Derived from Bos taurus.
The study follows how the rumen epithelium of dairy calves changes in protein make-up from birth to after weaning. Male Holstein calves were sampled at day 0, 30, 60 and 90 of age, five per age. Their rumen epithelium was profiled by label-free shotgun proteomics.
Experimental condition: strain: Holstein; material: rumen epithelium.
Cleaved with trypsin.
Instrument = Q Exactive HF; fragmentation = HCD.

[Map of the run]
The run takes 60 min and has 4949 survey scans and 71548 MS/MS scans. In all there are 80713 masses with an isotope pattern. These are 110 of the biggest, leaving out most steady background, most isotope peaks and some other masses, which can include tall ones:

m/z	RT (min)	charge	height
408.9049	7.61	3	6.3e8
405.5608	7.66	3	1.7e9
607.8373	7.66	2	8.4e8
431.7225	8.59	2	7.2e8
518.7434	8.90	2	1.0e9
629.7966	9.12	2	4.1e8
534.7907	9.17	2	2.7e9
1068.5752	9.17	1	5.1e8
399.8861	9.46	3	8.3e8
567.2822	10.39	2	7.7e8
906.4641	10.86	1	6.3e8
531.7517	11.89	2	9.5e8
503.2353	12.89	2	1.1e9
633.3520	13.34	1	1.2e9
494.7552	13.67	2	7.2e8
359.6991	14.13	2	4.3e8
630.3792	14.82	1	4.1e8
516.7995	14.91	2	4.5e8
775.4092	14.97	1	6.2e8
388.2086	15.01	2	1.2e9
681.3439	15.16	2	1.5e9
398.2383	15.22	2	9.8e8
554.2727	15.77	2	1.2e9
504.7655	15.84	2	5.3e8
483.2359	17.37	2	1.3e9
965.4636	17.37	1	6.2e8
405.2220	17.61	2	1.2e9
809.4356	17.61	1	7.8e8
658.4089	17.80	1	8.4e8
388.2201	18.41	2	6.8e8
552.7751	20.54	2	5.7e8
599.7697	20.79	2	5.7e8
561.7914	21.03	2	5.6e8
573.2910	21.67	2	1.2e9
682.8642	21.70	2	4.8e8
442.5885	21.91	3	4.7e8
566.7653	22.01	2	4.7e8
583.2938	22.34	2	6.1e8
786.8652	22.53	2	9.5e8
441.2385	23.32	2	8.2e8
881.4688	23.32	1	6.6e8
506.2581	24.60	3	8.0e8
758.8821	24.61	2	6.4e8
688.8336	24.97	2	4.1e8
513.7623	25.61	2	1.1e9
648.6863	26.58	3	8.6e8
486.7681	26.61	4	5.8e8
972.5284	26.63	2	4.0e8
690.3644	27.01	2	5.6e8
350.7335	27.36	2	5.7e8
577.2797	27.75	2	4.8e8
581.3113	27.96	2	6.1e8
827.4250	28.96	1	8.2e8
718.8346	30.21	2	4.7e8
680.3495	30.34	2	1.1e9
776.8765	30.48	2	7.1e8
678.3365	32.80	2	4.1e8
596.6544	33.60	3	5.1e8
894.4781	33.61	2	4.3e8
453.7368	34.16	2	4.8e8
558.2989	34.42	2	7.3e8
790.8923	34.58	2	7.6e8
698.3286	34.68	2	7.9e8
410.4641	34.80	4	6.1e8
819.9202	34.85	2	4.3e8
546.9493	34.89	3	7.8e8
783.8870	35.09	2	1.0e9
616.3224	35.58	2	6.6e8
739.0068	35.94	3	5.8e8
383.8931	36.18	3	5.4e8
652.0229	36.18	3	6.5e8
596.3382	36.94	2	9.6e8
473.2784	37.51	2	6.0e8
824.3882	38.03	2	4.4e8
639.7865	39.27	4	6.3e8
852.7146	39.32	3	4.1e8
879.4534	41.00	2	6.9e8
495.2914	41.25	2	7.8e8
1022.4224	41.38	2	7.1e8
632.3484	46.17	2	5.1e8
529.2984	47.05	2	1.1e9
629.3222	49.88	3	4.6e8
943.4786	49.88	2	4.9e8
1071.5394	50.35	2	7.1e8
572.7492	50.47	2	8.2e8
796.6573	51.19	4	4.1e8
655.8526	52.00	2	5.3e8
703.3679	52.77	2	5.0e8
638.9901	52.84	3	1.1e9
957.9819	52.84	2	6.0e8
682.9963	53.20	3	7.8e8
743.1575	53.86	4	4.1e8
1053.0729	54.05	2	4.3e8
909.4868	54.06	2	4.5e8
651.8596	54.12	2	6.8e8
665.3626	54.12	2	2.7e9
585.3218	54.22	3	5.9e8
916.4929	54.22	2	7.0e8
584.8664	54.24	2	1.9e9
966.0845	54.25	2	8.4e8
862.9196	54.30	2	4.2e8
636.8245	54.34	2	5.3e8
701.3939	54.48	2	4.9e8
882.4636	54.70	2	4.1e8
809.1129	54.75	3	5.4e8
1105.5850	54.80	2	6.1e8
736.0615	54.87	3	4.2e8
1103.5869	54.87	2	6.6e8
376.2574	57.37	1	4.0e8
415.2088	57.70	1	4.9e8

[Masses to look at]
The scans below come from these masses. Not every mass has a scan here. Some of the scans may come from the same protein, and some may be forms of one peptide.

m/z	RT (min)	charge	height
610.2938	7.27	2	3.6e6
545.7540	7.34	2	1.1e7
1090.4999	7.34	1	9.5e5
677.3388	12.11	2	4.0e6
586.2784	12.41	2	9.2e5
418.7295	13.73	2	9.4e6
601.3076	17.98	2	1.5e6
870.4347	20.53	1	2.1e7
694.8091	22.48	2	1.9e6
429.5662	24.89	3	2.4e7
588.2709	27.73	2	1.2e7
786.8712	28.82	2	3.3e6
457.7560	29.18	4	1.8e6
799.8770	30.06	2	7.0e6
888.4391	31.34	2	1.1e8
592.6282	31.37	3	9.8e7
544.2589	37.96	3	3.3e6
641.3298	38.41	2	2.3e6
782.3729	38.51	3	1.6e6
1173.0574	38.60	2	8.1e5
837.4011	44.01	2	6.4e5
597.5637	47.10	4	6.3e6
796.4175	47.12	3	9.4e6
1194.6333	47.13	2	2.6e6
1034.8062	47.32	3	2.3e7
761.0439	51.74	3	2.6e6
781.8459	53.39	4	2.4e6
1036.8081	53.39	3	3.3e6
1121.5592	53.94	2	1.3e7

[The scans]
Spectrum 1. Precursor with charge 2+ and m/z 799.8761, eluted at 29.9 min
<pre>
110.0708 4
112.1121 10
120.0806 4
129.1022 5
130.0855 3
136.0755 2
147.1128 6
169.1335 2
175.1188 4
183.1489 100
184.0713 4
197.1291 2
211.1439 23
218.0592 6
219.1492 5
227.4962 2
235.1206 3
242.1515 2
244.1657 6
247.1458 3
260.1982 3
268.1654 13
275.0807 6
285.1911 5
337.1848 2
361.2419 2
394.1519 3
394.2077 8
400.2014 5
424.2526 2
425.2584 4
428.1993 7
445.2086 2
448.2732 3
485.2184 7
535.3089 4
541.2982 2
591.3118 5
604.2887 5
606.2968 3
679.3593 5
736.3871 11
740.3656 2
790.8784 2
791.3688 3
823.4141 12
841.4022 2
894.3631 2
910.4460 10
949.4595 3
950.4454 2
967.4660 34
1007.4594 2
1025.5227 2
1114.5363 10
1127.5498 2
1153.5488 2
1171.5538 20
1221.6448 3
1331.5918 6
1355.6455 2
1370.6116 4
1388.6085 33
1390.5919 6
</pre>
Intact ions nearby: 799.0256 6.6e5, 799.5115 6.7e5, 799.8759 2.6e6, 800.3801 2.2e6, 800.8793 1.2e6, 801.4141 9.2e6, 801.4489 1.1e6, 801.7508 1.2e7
Rank 1: (+26)-AIGC(cam)GFGSSGGSSSTIK
Certainty: 80%
What each peak is: y1 at 147.1128; y2 at 260.1982; y3 at 361.2419; y4 at 448.2732; y5 at 535.3089; y7 at 679.3593; y8 at 736.3871; y9 at 823.4141; y10 at 910.4460; y11 at 967.4660; y12 at 1114.5363; y13 at 1171.5538; y14 at 1331.5918; y15 at 1388.6085; b2 at 211.1439; b3 at 268.1654; b4 at 428.1993; b5 at 485.2184; y1-18 at 129.1022; y1-17 at 130.0855; y11-18 at 949.4595; y11-17 at 950.4454; y13-18 at 1153.5488; y15-18 at 1370.6116; a2 at 183.1489; a4 at 400.2014; precursor-18^2+ at 790.8784; precursor-17^2+ at 791.3688; int(GC(cam)) at 218.0592; int(GC(cam)G) at 275.0807; imm. F at 120.0806

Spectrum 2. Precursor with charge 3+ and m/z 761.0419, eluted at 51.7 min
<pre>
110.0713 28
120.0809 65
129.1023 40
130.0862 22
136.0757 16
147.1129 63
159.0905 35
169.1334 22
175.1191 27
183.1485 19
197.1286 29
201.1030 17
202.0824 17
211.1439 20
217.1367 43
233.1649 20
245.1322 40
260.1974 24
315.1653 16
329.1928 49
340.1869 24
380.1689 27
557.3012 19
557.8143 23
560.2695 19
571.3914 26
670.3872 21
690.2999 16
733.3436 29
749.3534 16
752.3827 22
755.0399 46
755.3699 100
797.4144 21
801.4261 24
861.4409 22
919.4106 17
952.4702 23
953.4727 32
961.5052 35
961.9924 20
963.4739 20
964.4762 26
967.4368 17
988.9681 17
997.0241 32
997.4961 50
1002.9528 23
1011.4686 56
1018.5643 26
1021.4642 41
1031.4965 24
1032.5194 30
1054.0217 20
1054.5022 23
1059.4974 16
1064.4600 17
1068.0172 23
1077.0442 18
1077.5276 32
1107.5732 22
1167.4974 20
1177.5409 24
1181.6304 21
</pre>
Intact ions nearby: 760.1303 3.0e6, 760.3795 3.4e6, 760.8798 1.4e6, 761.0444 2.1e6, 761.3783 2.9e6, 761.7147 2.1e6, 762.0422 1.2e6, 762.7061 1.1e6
Rank 1: QC(cam)ASLQSAIADAEQRGELALK + a sodium ion in place of a proton (+21.982 Da) (site open)
Certainty: 40%
What each peak is: y1 at 147.1129; y2 at 260.1974; y10^2+ at 557.8143; y15^2+ at 797.4144; y16^2+ at 861.4409; y18^2+ at 961.5052; y19^2+ at 997.0241; y20^2+ at 1077.0442; b11 at 1167.4974; b17^2+ at 919.4106; b19^2+ at 1011.4686; b20^2+ at 1068.0172; y1-18 at 129.1023; y1-17 at 130.0862; b18-17^2+ at 967.4368; b19-17^2+ at 1002.9528; b20-17^2+ at 1059.4974; precursor-18^3+ at 755.0399; precursor-17^3+ at 755.3699

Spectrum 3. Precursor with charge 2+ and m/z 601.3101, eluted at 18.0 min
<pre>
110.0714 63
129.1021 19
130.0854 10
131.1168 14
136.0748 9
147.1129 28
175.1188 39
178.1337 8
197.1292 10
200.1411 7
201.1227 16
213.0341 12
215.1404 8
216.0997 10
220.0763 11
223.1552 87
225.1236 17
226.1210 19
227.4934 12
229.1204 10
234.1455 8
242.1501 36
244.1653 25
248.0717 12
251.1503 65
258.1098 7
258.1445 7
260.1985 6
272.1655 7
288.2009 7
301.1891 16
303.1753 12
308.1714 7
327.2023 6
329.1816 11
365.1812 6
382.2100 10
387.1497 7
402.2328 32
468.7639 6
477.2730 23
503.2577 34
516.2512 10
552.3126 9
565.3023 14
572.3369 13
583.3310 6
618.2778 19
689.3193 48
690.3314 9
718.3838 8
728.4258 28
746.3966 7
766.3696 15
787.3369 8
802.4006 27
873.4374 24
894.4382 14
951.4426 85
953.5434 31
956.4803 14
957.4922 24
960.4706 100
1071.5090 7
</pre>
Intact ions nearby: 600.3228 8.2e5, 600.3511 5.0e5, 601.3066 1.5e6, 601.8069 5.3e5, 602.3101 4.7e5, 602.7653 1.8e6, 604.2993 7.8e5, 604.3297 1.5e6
Rank 1: LQSAIADAEQR
Certainty: 99%
What each peak is: y1 at 175.1188; y2 at 303.1753; y4 at 503.2577; y5 at 618.2778; y6 at 689.3193; y7 at 802.4006; y8 at 873.4374; y9 at 960.4706; b2 at 242.1501; b3 at 329.1816; y10-17 at 1071.5090; b2-17 at 225.1236; b4-18 at 382.2100; a3 at 301.1891; int(ADA) at 258.1098; int(ADAE) at 387.1497

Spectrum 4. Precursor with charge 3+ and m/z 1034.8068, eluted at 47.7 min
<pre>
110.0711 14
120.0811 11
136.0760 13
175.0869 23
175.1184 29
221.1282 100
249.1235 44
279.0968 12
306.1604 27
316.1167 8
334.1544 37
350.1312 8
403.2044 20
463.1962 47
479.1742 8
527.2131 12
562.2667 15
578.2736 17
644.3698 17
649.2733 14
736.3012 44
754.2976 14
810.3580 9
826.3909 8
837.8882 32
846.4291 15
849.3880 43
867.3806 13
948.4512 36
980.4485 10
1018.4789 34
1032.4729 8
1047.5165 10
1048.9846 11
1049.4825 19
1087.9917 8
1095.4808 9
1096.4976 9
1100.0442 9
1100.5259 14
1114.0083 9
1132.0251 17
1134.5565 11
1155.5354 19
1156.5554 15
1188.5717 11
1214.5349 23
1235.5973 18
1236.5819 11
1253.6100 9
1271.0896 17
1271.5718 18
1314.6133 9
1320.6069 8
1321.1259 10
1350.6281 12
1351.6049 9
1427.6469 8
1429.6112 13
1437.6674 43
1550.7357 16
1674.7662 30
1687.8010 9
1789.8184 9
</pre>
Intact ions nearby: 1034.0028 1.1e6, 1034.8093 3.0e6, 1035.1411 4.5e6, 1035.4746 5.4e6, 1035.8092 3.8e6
Rank 1: TFYDAELAQM(ox)QTHISDTSVVLSMDNNR
Certainty: 75%
What each peak is: y1 at 175.1184; y3 at 403.2044; y5 at 649.2733; y6 at 736.3012; y7 at 849.3880; y8 at 948.4512; y9 at 1047.5165; y10 at 1134.5565; y11 at 1235.5973; y12 at 1350.6281; y13 at 1437.6674; y14 at 1550.7357; y15 at 1687.8010; y18^2+ at 1032.4729; y19^2+ at 1096.4976; y20^2+ at 1132.0251; y21^2+ at 1188.5717; y25^2+ at 1427.6469; b2 at 249.1235; b4 at 527.2131; y19-17^2+ at 1087.9917; b12-64 at 1351.6049; a2 at 221.1282; int(YD) at 279.0968; int(YDA) at 350.1312; int(YDAE) at 479.1742; imm. H at 110.0711; imm. F at 120.0811; imm. Y at 136.0760

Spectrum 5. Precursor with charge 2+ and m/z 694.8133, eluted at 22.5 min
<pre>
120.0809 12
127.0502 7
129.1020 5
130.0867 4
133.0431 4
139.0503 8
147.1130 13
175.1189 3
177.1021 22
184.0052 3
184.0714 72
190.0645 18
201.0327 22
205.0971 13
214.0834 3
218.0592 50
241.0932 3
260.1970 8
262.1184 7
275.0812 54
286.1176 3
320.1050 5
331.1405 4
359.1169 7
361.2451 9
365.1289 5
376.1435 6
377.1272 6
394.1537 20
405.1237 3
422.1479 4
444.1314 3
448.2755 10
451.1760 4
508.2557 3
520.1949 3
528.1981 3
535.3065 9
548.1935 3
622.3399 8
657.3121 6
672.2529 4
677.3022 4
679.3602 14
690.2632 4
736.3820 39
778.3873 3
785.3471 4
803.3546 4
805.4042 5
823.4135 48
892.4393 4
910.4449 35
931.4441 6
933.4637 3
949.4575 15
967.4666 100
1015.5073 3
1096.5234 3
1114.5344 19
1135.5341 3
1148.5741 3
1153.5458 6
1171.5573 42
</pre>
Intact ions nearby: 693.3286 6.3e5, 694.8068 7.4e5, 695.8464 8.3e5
Rank 1: GC(cam)GFGSSGGSSSTIK
Certainty: 99%
What each peak is: y1 at 147.1130; y2 at 260.1970; y3 at 361.2451; y4 at 448.2755; y5 at 535.3065; y6 at 622.3399; y7 at 679.3602; y8 at 736.3820; y9 at 823.4135; y10 at 910.4449; y11 at 967.4666; y12 at 1114.5344; y13 at 1171.5573; b2 at 218.0592; b3 at 275.0812; b4 at 422.1479; y1-18 at 129.1020; y1-17 at 130.0867; y9-18 at 805.4042; y10-18 at 892.4393; y11-18 at 949.4575; y12-18 at 1096.5234; y13-18 at 1153.5458; b6-18 at 548.1935; a2 at 190.0645; a4 at 394.1537; int(GF-28) at 177.1021; int(GF) at 205.0971; int(GFG) at 262.1184; int(C(cam)GF) at 365.1289; imm. F at 120.0809; imm. C(cam) at 133.0431

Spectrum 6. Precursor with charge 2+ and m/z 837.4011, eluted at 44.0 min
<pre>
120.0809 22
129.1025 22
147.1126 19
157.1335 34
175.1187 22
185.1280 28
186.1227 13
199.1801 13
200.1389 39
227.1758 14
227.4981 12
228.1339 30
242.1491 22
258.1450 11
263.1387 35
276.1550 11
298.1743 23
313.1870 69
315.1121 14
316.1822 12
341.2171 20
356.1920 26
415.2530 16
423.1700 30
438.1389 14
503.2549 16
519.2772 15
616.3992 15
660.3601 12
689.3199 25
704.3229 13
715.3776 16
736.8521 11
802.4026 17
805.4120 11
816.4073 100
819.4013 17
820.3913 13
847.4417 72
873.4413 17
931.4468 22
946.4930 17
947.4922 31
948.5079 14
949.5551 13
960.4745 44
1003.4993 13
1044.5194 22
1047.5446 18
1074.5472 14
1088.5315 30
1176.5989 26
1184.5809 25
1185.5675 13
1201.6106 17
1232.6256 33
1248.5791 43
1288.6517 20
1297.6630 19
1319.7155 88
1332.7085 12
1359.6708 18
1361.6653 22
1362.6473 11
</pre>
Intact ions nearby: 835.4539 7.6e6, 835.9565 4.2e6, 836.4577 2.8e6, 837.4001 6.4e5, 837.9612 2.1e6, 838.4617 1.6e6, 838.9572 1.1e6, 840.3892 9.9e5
Relative to scan 3, the neutral mass is about 472.18 Da heavier. Recurring here: that scan's y1, y4, y6, y7, y8 and y9.
Rank 1: (+26)-QC(cam)ASLQSAIADAEQR
Certainty: 90%
What each peak is: y1 at 175.1187; y4 at 503.2549; y6 at 689.3199; y7 at 802.4026; y8 at 873.4413; y9 at 960.4745; y10 at 1088.5315; y11 at 1201.6106; y12 at 1288.6517; y13 at 1359.6708; b2 at 315.1121; y11-17 at 1184.5809

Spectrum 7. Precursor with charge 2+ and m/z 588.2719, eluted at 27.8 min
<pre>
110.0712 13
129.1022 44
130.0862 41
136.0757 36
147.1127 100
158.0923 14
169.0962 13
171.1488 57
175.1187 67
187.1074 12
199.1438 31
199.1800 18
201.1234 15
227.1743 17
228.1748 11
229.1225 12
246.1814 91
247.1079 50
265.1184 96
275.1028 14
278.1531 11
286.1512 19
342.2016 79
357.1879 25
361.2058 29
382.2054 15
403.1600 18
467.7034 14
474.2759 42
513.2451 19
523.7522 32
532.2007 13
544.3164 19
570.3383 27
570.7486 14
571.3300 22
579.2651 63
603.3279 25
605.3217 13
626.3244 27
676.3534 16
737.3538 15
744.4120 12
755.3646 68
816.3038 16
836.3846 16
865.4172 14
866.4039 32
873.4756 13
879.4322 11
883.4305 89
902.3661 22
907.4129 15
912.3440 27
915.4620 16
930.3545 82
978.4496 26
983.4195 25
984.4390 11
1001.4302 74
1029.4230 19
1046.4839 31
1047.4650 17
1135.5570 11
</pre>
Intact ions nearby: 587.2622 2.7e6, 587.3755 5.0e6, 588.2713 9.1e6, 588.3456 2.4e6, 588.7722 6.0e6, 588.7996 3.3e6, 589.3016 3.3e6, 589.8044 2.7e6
Rank 1: unknown

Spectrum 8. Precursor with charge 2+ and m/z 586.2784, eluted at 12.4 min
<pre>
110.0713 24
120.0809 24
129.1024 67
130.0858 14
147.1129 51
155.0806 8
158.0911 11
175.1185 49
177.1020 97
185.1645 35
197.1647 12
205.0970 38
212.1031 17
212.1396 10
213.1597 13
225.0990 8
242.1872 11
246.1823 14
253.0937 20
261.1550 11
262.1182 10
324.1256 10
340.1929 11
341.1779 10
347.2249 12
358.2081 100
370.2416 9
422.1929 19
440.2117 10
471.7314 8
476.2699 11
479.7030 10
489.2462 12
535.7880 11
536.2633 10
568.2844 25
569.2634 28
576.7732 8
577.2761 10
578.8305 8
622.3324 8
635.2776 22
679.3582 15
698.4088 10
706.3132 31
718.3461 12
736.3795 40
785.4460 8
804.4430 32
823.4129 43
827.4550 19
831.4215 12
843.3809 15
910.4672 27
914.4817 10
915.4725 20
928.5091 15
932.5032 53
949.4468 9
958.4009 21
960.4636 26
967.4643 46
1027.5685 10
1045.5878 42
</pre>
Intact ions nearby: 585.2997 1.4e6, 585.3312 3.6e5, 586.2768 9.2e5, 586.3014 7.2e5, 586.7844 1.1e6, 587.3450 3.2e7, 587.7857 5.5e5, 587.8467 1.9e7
Against scan 5, this peptide measures about 217.07 Da lighter. Shared peaks include that scan's y1, y6, y7, y8, y9 and y11.
Rank 1: GFGSSGGSSSTIK
Certainty: 99%
What each peak is: y1 at 147.1129; y6 at 622.3324; y7 at 679.3582; y8 at 736.3795; y9 at 823.4129; y11 at 967.4643; b2 at 205.0970; b3 at 262.1182; y1-18 at 129.1024; y1-17 at 130.0858; y2-18 at 242.1872; y11-18 at 949.4468; a2 at 177.1020; precursor-18^2+ at 577.2761; imm. F at 120.0809

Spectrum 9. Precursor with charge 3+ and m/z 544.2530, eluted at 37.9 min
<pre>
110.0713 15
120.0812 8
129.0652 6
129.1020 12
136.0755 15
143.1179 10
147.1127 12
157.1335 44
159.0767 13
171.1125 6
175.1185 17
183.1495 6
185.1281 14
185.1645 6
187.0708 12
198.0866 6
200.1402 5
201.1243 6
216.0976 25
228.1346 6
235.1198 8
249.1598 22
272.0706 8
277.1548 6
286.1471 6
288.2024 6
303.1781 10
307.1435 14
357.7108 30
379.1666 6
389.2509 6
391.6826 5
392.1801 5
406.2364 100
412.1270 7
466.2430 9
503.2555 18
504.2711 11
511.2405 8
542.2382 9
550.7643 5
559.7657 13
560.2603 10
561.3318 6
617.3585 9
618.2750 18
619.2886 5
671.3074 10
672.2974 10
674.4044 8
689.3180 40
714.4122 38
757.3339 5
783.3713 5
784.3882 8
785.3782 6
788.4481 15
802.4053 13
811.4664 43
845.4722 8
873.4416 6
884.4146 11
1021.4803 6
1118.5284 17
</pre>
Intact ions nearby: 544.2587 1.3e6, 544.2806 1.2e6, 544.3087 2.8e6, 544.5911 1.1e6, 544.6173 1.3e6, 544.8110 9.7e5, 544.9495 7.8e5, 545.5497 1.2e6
Compared with scan 6, this peptide measures about 43.05 Da lighter. Recurring here: scan 6's y1, y4, y6, y7 and y8.
Rank 1: (pyro)-QC(cam)ASLQSAIADAEQR
Certainty: 99%
What each peak is: y1 at 175.1185; y2 at 303.1781; y4 at 503.2555; y5 at 618.2750; y6 at 689.3180; y7 at 802.4053; y8 at 873.4416; b2 at 272.0706; y2-17 at 286.1471; y6-18 at 671.3074; y6-17 at 672.2974; y7-18 at 784.3882; y7-17 at 785.3782; b4-18 at 412.1270

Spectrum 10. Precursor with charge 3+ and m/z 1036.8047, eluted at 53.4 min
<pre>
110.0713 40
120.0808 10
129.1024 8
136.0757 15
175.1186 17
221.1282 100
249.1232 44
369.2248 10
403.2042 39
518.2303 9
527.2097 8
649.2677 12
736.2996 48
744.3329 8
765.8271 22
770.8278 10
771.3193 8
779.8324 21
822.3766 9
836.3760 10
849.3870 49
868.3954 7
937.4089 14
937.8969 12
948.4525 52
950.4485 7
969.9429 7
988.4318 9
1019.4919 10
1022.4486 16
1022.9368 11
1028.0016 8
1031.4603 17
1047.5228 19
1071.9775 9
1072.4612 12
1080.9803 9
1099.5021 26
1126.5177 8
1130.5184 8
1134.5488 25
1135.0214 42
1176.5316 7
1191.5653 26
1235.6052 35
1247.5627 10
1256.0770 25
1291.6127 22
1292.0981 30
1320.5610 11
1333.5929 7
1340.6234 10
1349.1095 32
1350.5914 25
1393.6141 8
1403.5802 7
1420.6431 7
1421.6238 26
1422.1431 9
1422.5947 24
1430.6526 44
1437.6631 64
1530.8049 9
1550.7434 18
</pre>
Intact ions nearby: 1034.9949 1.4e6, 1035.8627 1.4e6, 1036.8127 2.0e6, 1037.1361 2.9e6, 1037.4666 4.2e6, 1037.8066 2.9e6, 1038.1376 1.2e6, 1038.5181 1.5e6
Rank 1: not identified

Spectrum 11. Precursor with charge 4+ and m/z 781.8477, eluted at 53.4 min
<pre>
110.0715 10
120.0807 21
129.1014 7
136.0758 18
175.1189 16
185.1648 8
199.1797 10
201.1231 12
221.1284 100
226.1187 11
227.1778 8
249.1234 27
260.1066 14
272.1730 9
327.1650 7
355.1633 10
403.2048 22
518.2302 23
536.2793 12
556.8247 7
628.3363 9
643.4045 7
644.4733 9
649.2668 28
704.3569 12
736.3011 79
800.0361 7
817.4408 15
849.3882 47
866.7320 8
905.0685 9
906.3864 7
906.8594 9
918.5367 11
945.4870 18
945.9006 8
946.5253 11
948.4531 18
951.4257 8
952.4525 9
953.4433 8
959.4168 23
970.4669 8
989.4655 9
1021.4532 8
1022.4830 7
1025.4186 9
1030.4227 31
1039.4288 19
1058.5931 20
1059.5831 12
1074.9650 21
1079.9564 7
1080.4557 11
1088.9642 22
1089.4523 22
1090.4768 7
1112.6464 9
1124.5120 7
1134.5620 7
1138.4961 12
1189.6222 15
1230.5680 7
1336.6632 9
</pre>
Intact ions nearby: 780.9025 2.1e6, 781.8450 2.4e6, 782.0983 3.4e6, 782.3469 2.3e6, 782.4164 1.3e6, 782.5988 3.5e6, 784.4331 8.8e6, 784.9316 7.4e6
Rank 1: unassigned

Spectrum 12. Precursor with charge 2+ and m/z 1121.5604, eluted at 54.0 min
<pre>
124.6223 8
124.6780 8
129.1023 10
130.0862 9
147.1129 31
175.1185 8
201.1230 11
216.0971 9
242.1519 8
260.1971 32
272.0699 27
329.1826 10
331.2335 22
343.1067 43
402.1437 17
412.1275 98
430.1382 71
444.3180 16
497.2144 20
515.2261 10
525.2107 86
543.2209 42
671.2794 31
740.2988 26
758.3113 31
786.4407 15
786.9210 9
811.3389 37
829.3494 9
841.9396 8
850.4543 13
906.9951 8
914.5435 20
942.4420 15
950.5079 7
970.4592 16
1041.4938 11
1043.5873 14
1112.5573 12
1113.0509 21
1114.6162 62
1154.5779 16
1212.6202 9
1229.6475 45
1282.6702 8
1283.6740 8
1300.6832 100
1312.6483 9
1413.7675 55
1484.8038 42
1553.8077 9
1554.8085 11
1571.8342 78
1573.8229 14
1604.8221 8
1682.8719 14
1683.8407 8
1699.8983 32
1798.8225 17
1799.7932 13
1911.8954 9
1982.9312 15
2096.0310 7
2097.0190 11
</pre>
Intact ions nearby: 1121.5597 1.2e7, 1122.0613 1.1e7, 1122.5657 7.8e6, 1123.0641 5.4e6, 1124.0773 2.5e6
Against scan 9, this peptide measures about 611.37 Da heavier. Shared peaks include that scan's b2. Shifted by that mass: that scan's y2 to 914.5435 (y8 here), y4 to 1114.6162 (y10 here), y5 to 1229.6475 (y11 here), y6 to 1300.6832 (y12 here), y7 to 1413.7675 (y13 here).
Rank 1: (pyro)-QC(cam)ASLQSAIADAEQRGELALK
Certainty: 99%
What each peak is: y1 at 147.1129; y2 at 260.1971; y3 at 331.2335; y4 at 444.3180; y8 at 914.5435; y9 at 1043.5873; y10 at 1114.6162; y11 at 1229.6475; y12 at 1300.6832; y13 at 1413.7675; y14 at 1484.8038; y15 at 1571.8342; y16 at 1699.8983; y16^2+ at 850.4543; y17^2+ at 906.9951; y18^2+ at 950.5079; b2 at 272.0699; b3 at 343.1067; b4 at 430.1382; b5 at 543.2209; b6 at 671.2794; b7 at 758.3113; b8 at 829.3494; b9 at 942.4420; b17 at 1798.8225; b18 at 1911.8954; b19 at 1982.9312; b20 at 2096.0310; y1-18 at 129.1023; y1-17 at 130.0862; y11-17 at 1212.6202; y12-18 at 1282.6702; y12-17 at 1283.6740; y15-17 at 1554.8085; y16-17 at 1682.8719; y16-17^2+ at 841.9396; b4-18 at 412.1275; b5-18 at 525.2107; b7-18 at 740.2988; b8-18 at 811.3389; a4 at 402.1437; a5 at 515.2261; precursor-18^2+ at 1112.5573; precursor-17^2+ at 1113.0509; int(SL) at 201.1230; int(QS) at 216.0971; int(LQ) at 242.1519; int(SLQ) at 329.1826; b20 isotope at 2097.0190

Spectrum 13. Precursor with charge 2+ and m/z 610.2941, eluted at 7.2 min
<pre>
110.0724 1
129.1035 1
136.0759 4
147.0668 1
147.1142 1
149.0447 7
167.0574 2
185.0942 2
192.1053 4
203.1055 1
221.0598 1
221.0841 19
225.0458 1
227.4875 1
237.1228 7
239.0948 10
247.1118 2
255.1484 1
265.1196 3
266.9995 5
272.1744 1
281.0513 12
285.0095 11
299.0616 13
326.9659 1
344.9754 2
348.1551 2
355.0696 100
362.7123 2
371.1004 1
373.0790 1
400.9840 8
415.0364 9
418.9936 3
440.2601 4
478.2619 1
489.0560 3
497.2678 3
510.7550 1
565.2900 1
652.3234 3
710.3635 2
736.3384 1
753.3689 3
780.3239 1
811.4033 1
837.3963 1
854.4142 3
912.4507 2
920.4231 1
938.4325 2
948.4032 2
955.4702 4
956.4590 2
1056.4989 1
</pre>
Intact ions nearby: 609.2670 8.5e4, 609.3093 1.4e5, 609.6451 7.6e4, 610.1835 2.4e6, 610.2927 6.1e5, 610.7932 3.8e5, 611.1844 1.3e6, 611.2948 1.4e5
Rank 1: YTTTTSSSSR(cit)K
Certainty: 35%
What each peak is: y1 at 147.1142; y4 at 478.2619; y5 at 565.2900; y6 at 652.3234; y7 at 753.3689; y8 at 854.4142; y9 at 955.4702; y10 at 1056.4989; b2 at 265.1196; y7-17 at 736.3384; y8-17 at 837.3963; y9-17 at 938.4325; b2-18 at 247.1118; b3-18 at 348.1551; a2 at 237.1228; imm. Y at 136.0759

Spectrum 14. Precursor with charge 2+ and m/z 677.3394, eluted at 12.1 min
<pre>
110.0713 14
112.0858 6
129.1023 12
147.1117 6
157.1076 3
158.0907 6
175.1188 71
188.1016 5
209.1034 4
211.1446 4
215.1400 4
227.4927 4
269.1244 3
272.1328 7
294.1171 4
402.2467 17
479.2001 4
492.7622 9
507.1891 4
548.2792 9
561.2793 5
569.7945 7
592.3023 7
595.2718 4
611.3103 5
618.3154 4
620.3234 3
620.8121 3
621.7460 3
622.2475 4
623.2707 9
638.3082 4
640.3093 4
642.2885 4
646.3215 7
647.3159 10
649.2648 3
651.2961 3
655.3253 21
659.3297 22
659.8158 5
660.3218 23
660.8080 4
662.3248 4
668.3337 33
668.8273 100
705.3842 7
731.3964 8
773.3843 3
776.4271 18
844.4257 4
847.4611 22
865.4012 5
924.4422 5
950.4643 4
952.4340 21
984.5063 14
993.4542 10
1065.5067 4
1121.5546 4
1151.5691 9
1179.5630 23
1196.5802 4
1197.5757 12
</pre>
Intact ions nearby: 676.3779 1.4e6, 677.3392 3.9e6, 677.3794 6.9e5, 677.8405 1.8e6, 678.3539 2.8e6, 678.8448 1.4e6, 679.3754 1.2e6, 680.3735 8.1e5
Rank 1: NTKQEISEINR, carrying a sodium ion in place of a proton (+21.982 Da) at an undetermined site
Certainty: 90%
What each peak is: y1 at 175.1188; y3 at 402.2467; y5 at 618.3154; y6 at 731.3964; y9^2+ at 569.7945; y10^2+ at 620.3234; b5 at 623.2707; b8 at 952.4340; b9 at 1065.5067; b10 at 1179.5630; y1-18 at 157.1076; y1-17 at 158.0907; y2-17 at 272.1328; y7-17 at 865.4012; y8-17 at 993.4542; y9-17 at 1121.5546; y9-17^2+ at 561.2793; y10-18^2+ at 611.3103; a2 at 188.1016; a8 at 924.4422; a10 at 1151.5691; precursor-18^2+ at 668.3337; precursor-17^2+ at 668.8273; imm. R-17 at 112.0858

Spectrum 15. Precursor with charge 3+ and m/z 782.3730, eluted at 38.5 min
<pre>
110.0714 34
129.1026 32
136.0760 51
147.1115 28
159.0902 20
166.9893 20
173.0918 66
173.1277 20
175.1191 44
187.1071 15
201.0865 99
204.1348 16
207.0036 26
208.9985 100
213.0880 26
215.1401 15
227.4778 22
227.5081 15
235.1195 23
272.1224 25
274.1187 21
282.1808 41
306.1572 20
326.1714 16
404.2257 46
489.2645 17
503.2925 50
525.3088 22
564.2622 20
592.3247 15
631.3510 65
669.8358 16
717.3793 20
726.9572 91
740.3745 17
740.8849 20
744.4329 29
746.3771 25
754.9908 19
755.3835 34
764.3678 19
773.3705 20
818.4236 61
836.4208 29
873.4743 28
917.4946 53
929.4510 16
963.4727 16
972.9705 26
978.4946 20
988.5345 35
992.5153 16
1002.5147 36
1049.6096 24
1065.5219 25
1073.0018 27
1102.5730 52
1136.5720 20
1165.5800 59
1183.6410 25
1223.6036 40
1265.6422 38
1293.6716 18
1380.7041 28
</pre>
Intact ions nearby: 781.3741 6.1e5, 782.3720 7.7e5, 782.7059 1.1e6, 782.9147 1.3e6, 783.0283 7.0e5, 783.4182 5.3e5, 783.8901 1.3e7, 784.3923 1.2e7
Rank 1: AEAESWYQSKYEELQVTAGR
Certainty: 99%
What each peak is: y1 at 175.1191; y4 at 404.2257; y5 at 503.2925; y6 at 631.3510; y7 at 744.4329; y8 at 873.4743; y9 at 1002.5147; y10 at 1165.5800; y11 at 1293.6716; y12 at 1380.7041; y14^2+ at 836.4208; y15^2+ at 929.4510; y16^2+ at 972.9705; y18^2+ at 1073.0018; b2 at 201.0865; b3 at 272.1224; y13-17^2+ at 746.3771; a2 at 173.0918; imm. Y at 136.0760; imm. W at 159.0902
Likely also present: VSLYNAVTVEDVQK/2 at m/z 782.92, with y1 at 147.1115; b2 at 187.1071; y4 at 489.2645; y6 at 717.3793; y7 at 818.4236; y8 at 917.4946; y10 at 1102.5730

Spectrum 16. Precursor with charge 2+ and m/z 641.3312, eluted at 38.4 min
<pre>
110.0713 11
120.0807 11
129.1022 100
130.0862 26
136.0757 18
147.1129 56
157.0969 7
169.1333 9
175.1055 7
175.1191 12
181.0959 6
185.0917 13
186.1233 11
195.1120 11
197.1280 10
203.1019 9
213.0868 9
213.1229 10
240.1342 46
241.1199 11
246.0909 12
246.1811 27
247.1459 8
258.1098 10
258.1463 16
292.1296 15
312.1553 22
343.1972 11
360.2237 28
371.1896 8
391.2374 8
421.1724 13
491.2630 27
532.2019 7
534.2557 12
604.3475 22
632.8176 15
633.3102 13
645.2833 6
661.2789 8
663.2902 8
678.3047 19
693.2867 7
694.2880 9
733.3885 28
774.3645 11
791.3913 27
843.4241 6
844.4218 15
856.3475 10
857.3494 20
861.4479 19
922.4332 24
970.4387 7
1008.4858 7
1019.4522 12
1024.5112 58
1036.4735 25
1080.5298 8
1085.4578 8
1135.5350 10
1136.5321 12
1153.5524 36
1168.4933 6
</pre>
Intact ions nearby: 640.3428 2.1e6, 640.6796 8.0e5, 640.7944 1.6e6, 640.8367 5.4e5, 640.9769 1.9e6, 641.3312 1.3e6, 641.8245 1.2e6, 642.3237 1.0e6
Rank 1: KEYQELMNVK
Certainty: 99%
What each peak is: y1 at 147.1129; y2 at 246.1811; y3 at 360.2237; y4 at 491.2630; y5 at 604.3475; y6 at 733.3885; y7 at 861.4479; y8 at 1024.5112; y9 at 1153.5524; b2 at 258.1463; b5 at 678.3047; b6 at 791.3913; b7 at 922.4332; b8 at 1036.4735; b9 at 1135.5350; y1-18 at 129.1022; y1-17 at 130.0862; y3-17 at 343.1972; y7-17 at 844.4218; y9-17 at 1136.5321; b2-18 at 240.1342; b2-17 at 241.1199; b5-17 at 661.2789; b6-17 at 774.3645; b8-17 at 1019.4522; a8 at 1008.4858; precursor-17^2+ at 632.8176; int(MN) at 246.0909; int(QE) at 258.1098; int(YQ) at 292.1296; int(QEL) at 371.1896; int(EYQ) at 421.1724; int(YQEL) at 534.2557; imm. Y at 136.0757

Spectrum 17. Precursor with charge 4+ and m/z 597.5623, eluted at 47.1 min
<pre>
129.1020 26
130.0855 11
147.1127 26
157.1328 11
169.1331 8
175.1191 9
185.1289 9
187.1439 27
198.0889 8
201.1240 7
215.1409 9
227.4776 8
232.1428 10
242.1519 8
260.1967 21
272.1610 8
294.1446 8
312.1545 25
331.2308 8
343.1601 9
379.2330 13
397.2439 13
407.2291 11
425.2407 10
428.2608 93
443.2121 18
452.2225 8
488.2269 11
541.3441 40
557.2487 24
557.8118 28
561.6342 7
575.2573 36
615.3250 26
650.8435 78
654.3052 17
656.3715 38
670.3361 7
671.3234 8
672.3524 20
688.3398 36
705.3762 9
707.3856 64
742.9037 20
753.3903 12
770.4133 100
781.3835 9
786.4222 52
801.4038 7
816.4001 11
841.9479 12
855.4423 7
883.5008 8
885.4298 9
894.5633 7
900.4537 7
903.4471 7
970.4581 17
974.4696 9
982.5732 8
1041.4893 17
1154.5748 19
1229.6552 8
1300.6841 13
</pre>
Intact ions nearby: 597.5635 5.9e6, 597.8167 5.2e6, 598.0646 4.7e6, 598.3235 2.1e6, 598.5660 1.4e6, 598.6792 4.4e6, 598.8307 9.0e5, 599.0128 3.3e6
Compared with scan 12, the neutral mass is about 145.11 Da heavier. The peaks in common include scan 12's y1, y2, y3, y11 and y12. Shifted by that mass: that scan's b3 to 488.2269 (b4 here), b4 to 575.2573 (b5 here), b5 to 688.3398 (b6 here), b6 to 816.4001 (b7 here), b8 to 974.4696 (b9 here).
Rank 1: KQC(cam)ASLQSAIADAEQRGELALK
Certainty: 99%
What each peak is: y1 at 147.1127; y2 at 260.1967; y3 at 331.2308; y10^2+ at 557.8118; y11 at 1229.6552; y11^2+ at 615.3250; y12 at 1300.6841; y12^2+ at 650.8435; y13^2+ at 707.3856; y14^2+ at 742.9037; y15^2+ at 786.4222; b4 at 488.2269; b5 at 575.2573; b6 at 688.3398; b7 at 816.4001; b8^2+ at 452.2225; b9 at 974.4696; y1-18 at 129.1020; y1-17 at 130.0855; y16-17^2+ at 841.9479; b5-18 at 557.2487; b6-18 at 670.3361; b6-17 at 671.3234; b8-18 at 885.4298; b8-18^2+ at 443.2121; int(AI-28) at 157.1328; int(AI) at 185.1289; int(SL) at 201.1240; int(ASL) at 272.1610

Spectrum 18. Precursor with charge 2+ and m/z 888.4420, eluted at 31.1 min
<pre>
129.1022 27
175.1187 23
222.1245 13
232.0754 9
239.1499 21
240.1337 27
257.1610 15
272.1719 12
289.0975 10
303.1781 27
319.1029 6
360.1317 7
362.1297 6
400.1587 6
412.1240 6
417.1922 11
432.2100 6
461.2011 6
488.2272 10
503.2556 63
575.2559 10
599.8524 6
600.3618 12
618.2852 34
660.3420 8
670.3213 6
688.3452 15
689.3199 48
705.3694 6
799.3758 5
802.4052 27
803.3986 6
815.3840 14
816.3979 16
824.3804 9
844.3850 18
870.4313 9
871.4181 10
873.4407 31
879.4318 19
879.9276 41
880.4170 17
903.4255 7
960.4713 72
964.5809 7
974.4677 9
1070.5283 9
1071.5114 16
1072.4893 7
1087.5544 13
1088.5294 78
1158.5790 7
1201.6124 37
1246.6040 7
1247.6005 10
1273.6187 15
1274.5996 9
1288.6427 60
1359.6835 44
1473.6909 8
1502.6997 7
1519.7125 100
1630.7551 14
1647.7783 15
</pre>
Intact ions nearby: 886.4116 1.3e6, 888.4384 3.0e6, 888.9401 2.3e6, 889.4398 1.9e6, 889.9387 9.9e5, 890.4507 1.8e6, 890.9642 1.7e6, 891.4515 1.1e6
Relative to scan 3, this peptide measures about 574.26 Da heavier. Shared peaks include that scan's y1, y2, y4, y5, y6, y7, y8 and y9. Shifted by that mass: that scan's b2 to 816.3979 (b7 here), b3 to 903.4255 (b8 here).
Rank 1: KQC(cam)ASLQSAIADAEQR
Certainty: 99%
What each peak is: y1 at 175.1187; y2 at 303.1781; y4 at 503.2556; y5 at 618.2852; y6 at 689.3199; y7 at 802.4052; y8 at 873.4407; y9 at 960.4713; y10 at 1088.5294; y11 at 1201.6124; y12 at 1288.6427; y13 at 1359.6835; y14 at 1519.7125; y15 at 1647.7783; y15^2+ at 824.3804; b2 at 257.1610; b3 at 417.1922; b4 at 488.2272; b5 at 575.2559; b6 at 688.3452; b7 at 816.3979; b8 at 903.4255; b9 at 974.4677; b10 at 1087.5544; b11 at 1158.5790; b12 at 1273.6187; b14 at 1473.6909; y10-17 at 1071.5114; y14-17 at 1502.6997; y15-17 at 1630.7551; y15-18^2+ at 815.3840; b2-18 at 239.1499; b2-17 at 240.1337; b3-17 at 400.1587; b7-17 at 799.3758; b10-17 at 1070.5283; precursor-18^2+ at 879.4318; precursor-17^2+ at 879.9276; int(C(cam)A) at 232.0754; int(QC(cam)) at 289.0975; int(QC(cam)A) at 360.1317

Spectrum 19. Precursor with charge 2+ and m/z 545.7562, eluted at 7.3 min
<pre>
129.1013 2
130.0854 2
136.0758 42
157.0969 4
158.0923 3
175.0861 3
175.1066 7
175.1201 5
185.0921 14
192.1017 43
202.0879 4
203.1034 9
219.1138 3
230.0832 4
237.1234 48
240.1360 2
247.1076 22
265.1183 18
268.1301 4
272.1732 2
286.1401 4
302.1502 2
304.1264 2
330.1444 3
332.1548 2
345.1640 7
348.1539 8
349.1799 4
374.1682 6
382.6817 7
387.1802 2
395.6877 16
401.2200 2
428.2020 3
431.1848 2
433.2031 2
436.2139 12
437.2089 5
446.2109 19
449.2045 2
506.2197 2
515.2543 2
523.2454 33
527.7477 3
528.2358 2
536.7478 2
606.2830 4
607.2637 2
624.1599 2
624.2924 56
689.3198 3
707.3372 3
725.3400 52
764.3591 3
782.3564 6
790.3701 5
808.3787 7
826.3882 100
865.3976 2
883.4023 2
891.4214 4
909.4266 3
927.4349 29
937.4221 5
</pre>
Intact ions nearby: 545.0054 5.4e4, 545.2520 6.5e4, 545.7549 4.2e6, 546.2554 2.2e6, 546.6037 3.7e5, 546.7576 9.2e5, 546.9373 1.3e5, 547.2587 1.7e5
Rank 1: YTTTTSSSSR
Certainty: 99%
What each peak is: y1 at 175.1201; y3 at 349.1799; y4 at 436.2139; y5 at 523.2454; y6 at 624.2924; y7 at 725.3400; y8 at 826.3882; y9 at 927.4349; b2 at 265.1183; y1-17 at 158.0923; y3-17 at 332.1548; y5-17 at 506.2197; y6-18 at 606.2830; y6-17 at 607.2637; y8-18 at 808.3787; y9-18 at 909.4266; b2-18 at 247.1076; b3-18 at 348.1539; b4-18 at 449.2045; a2 at 237.1234; precursor-18^2+ at 536.7478; int(TT-28) at 175.1066; int(TT-18) at 185.0921; int(TT) at 203.1034; imm. Y at 136.0758

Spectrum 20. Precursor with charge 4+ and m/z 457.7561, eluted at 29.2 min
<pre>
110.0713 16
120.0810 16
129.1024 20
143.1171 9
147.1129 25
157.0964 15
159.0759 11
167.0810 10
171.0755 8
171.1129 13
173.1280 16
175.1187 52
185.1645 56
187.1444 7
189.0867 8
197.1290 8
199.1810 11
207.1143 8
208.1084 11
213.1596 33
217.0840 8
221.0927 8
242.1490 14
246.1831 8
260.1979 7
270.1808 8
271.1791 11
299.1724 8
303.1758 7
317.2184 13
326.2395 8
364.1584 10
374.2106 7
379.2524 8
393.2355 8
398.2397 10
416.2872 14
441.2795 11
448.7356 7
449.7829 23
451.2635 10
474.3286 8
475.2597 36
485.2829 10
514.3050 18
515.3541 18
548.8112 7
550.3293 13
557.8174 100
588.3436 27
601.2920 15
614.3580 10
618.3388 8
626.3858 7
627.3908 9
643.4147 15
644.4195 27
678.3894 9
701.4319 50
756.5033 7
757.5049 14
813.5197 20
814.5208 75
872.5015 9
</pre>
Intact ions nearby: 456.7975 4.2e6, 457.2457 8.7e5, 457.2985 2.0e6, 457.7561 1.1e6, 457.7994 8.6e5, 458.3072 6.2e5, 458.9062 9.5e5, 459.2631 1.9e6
Rank 1: NTKQEISEINRVIQR
Certainty: 99%
What each peak is: y1 at 175.1187; y2 at 303.1758; y6^2+ at 393.2355; y7^2+ at 449.7829; y8^2+ at 514.3050; y9^2+ at 557.8174; y10^2+ at 614.3580; b5 at 601.2920; y9-18^2+ at 548.8112
Likely also present: VGLQVVAVK/2 at m/z 456.80, with y1 at 147.1129; b2 at 157.0964; b3 at 270.1808; y3 at 317.2184; b4 at 398.2397; y4 at 416.2872; y5 at 515.3541; y6 at 643.4147; y8 at 813.5197

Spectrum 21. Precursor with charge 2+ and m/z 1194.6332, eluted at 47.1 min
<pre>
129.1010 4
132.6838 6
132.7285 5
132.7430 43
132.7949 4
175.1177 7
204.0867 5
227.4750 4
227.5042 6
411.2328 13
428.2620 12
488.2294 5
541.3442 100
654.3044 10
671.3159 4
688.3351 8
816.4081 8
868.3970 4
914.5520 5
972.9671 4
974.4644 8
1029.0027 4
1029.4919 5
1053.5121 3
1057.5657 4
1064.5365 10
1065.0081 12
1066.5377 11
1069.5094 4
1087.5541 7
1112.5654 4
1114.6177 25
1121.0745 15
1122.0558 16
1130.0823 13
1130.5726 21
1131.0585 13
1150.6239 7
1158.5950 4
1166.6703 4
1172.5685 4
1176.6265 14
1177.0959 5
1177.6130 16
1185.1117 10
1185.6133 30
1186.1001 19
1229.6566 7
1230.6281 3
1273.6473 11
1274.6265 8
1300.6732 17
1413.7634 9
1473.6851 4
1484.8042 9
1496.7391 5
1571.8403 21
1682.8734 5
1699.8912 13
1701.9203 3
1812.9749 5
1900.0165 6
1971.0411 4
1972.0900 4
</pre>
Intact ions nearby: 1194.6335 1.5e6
Rank 1: KQC(cam)ASLQSAIADAEQRGELALK picked at isotope +1
Certainty: 90%
What each peak is: y8 at 914.5520; y10 at 1114.6177; y11 at 1229.6566; y12 at 1300.6732; y13 at 1413.7634; y14 at 1484.8042; y15 at 1571.8403; y16 at 1699.8912; y17 at 1812.9749; y18 at 1900.0165; y19 at 1971.0411; y21^2+ at 1130.0823; b4 at 488.2294; b6 at 688.3351; b7 at 816.4081; b9 at 974.4644; b10 at 1087.5541; b11 at 1158.5950; b14 at 1473.6851; b19^2+ at 1029.0027; b20^2+ at 1064.5365; b21^2+ at 1121.0745; y1-18 at 129.1010; y16-17 at 1682.8734; b6-17 at 671.3159; b21-17^2+ at 1112.5654; precursor-18^2+ at 1185.1117; precursor-17^2+ at 1185.6133

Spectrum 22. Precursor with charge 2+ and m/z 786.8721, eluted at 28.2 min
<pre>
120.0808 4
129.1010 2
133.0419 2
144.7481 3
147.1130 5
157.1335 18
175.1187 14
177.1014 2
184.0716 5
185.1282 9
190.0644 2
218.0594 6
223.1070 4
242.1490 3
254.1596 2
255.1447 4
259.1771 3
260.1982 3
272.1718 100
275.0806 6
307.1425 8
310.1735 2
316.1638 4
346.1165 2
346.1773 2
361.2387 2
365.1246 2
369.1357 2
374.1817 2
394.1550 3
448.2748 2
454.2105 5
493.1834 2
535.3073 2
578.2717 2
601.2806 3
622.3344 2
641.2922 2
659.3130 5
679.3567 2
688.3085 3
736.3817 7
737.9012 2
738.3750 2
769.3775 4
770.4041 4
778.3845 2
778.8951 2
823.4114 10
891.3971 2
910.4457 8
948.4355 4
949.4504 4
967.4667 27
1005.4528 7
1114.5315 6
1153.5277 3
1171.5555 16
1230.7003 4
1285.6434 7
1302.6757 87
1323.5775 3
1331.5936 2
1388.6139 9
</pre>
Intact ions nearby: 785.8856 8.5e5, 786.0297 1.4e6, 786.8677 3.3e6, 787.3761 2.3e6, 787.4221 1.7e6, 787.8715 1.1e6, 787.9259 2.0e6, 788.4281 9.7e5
Against scan 5, this peptide measures about 184.12 Da heavier. Recurring here: that scan's y6, y7, y8, y9, y10, y11, y12 and y13.
Rank 1: AIGC(cam)GFGSSGGSSSTIK
Certainty: 99%
What each peak is: y1 at 147.1130; y2 at 260.1982; y3 at 361.2387; y4 at 448.2748; y5 at 535.3073; y6 at 622.3344; y7 at 679.3567; y8 at 736.3817; y9 at 823.4114; y10 at 910.4457; y11 at 967.4667; y12 at 1114.5315; y13 at 1171.5555; y14 at 1331.5936; y15 at 1388.6139; b2 at 185.1282; b3 at 242.1490; y1-18 at 129.1010; y11-18 at 949.4504; y13-18 at 1153.5277; a2 at 157.1335; int(GC(cam)G) at 275.0806; int(C(cam)GF) at 365.1246; imm. F at 120.0808; imm. C(cam) at 133.0419

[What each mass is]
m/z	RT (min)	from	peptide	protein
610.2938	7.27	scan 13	YTTTTSSSSR(cit)K (only a guess)	KRT6A, if the peptide is right
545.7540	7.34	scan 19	YTTTTSSSSR	KRT6A
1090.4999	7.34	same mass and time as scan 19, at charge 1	YTTTTSSSSR	KRT6A
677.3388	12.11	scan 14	NTKQEISEINR + a sodium ion in place of a proton (+21.982 Da) (site open)	KRT6A
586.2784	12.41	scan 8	GFGSSGGSSSTIK	KRT6A
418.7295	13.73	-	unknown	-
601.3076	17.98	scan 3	LQSAIADAEQR	KRT6A
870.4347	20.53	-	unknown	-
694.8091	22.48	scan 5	GC(cam)GFGSSGGSSSTIK	KRT6A
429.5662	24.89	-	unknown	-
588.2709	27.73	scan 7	unknown	-
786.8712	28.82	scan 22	AIGC(cam)GFGSSGGSSSTIK	KRT6A
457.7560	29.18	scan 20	NTKQEISEINRVIQR	KRT6A
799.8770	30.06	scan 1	(+26)-AIGC(cam)GFGSSGGSSSTIK (uncertain)	KRT6A, if the peptide is right
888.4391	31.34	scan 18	KQC(cam)ASLQSAIADAEQR	KRT6A
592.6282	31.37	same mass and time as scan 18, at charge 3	KQC(cam)ASLQSAIADAEQR	KRT6A
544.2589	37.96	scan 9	(pyro)-QC(cam)ASLQSAIADAEQR	KRT6A
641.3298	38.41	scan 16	KEYQELMNVK	KRT6A
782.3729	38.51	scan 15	AEAESWYQSKYEELQVTAGR	KRT6A
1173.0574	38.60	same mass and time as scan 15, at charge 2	AEAESWYQSKYEELQVTAGR	KRT6A
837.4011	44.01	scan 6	(+26)-QC(cam)ASLQSAIADAEQR	KRT6A
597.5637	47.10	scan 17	KQC(cam)ASLQSAIADAEQRGELALK	KRT6A
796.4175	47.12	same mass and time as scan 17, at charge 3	KQC(cam)ASLQSAIADAEQRGELALK	KRT6A
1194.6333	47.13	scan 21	KQC(cam)ASLQSAIADAEQRGELALK picked at isotope +1	KRT6A
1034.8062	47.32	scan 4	TFYDAELAQM(ox)QTHISDTSVVLSMDNNR (uncertain)	KRT6A, if the peptide is right
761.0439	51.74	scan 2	QC(cam)ASLQSAIADAEQRGELALK and a sodium ion in place of a proton (+21.982 Da), position not fixed by the fragments (only a guess)	KRT6A, if the peptide is right
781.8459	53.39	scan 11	unknown	-
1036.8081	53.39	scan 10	unknown	-
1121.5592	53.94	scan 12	(pyro)-QC(cam)ASLQSAIADAEQRGELALK	KRT6A

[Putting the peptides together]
- Scans 3, 5, 6, 8, 9, 12, 14, 15, 16, 17, 18, 19, 20, 21 and 22: 13 peptides of KRT6A protein (KRT6A, A4FV94). These scans cover residues 350-369, 376-390, 400-421, 446-455 and 540-566 of its 571 residues. Scans 1, 2, 4 and 13 may belong here too.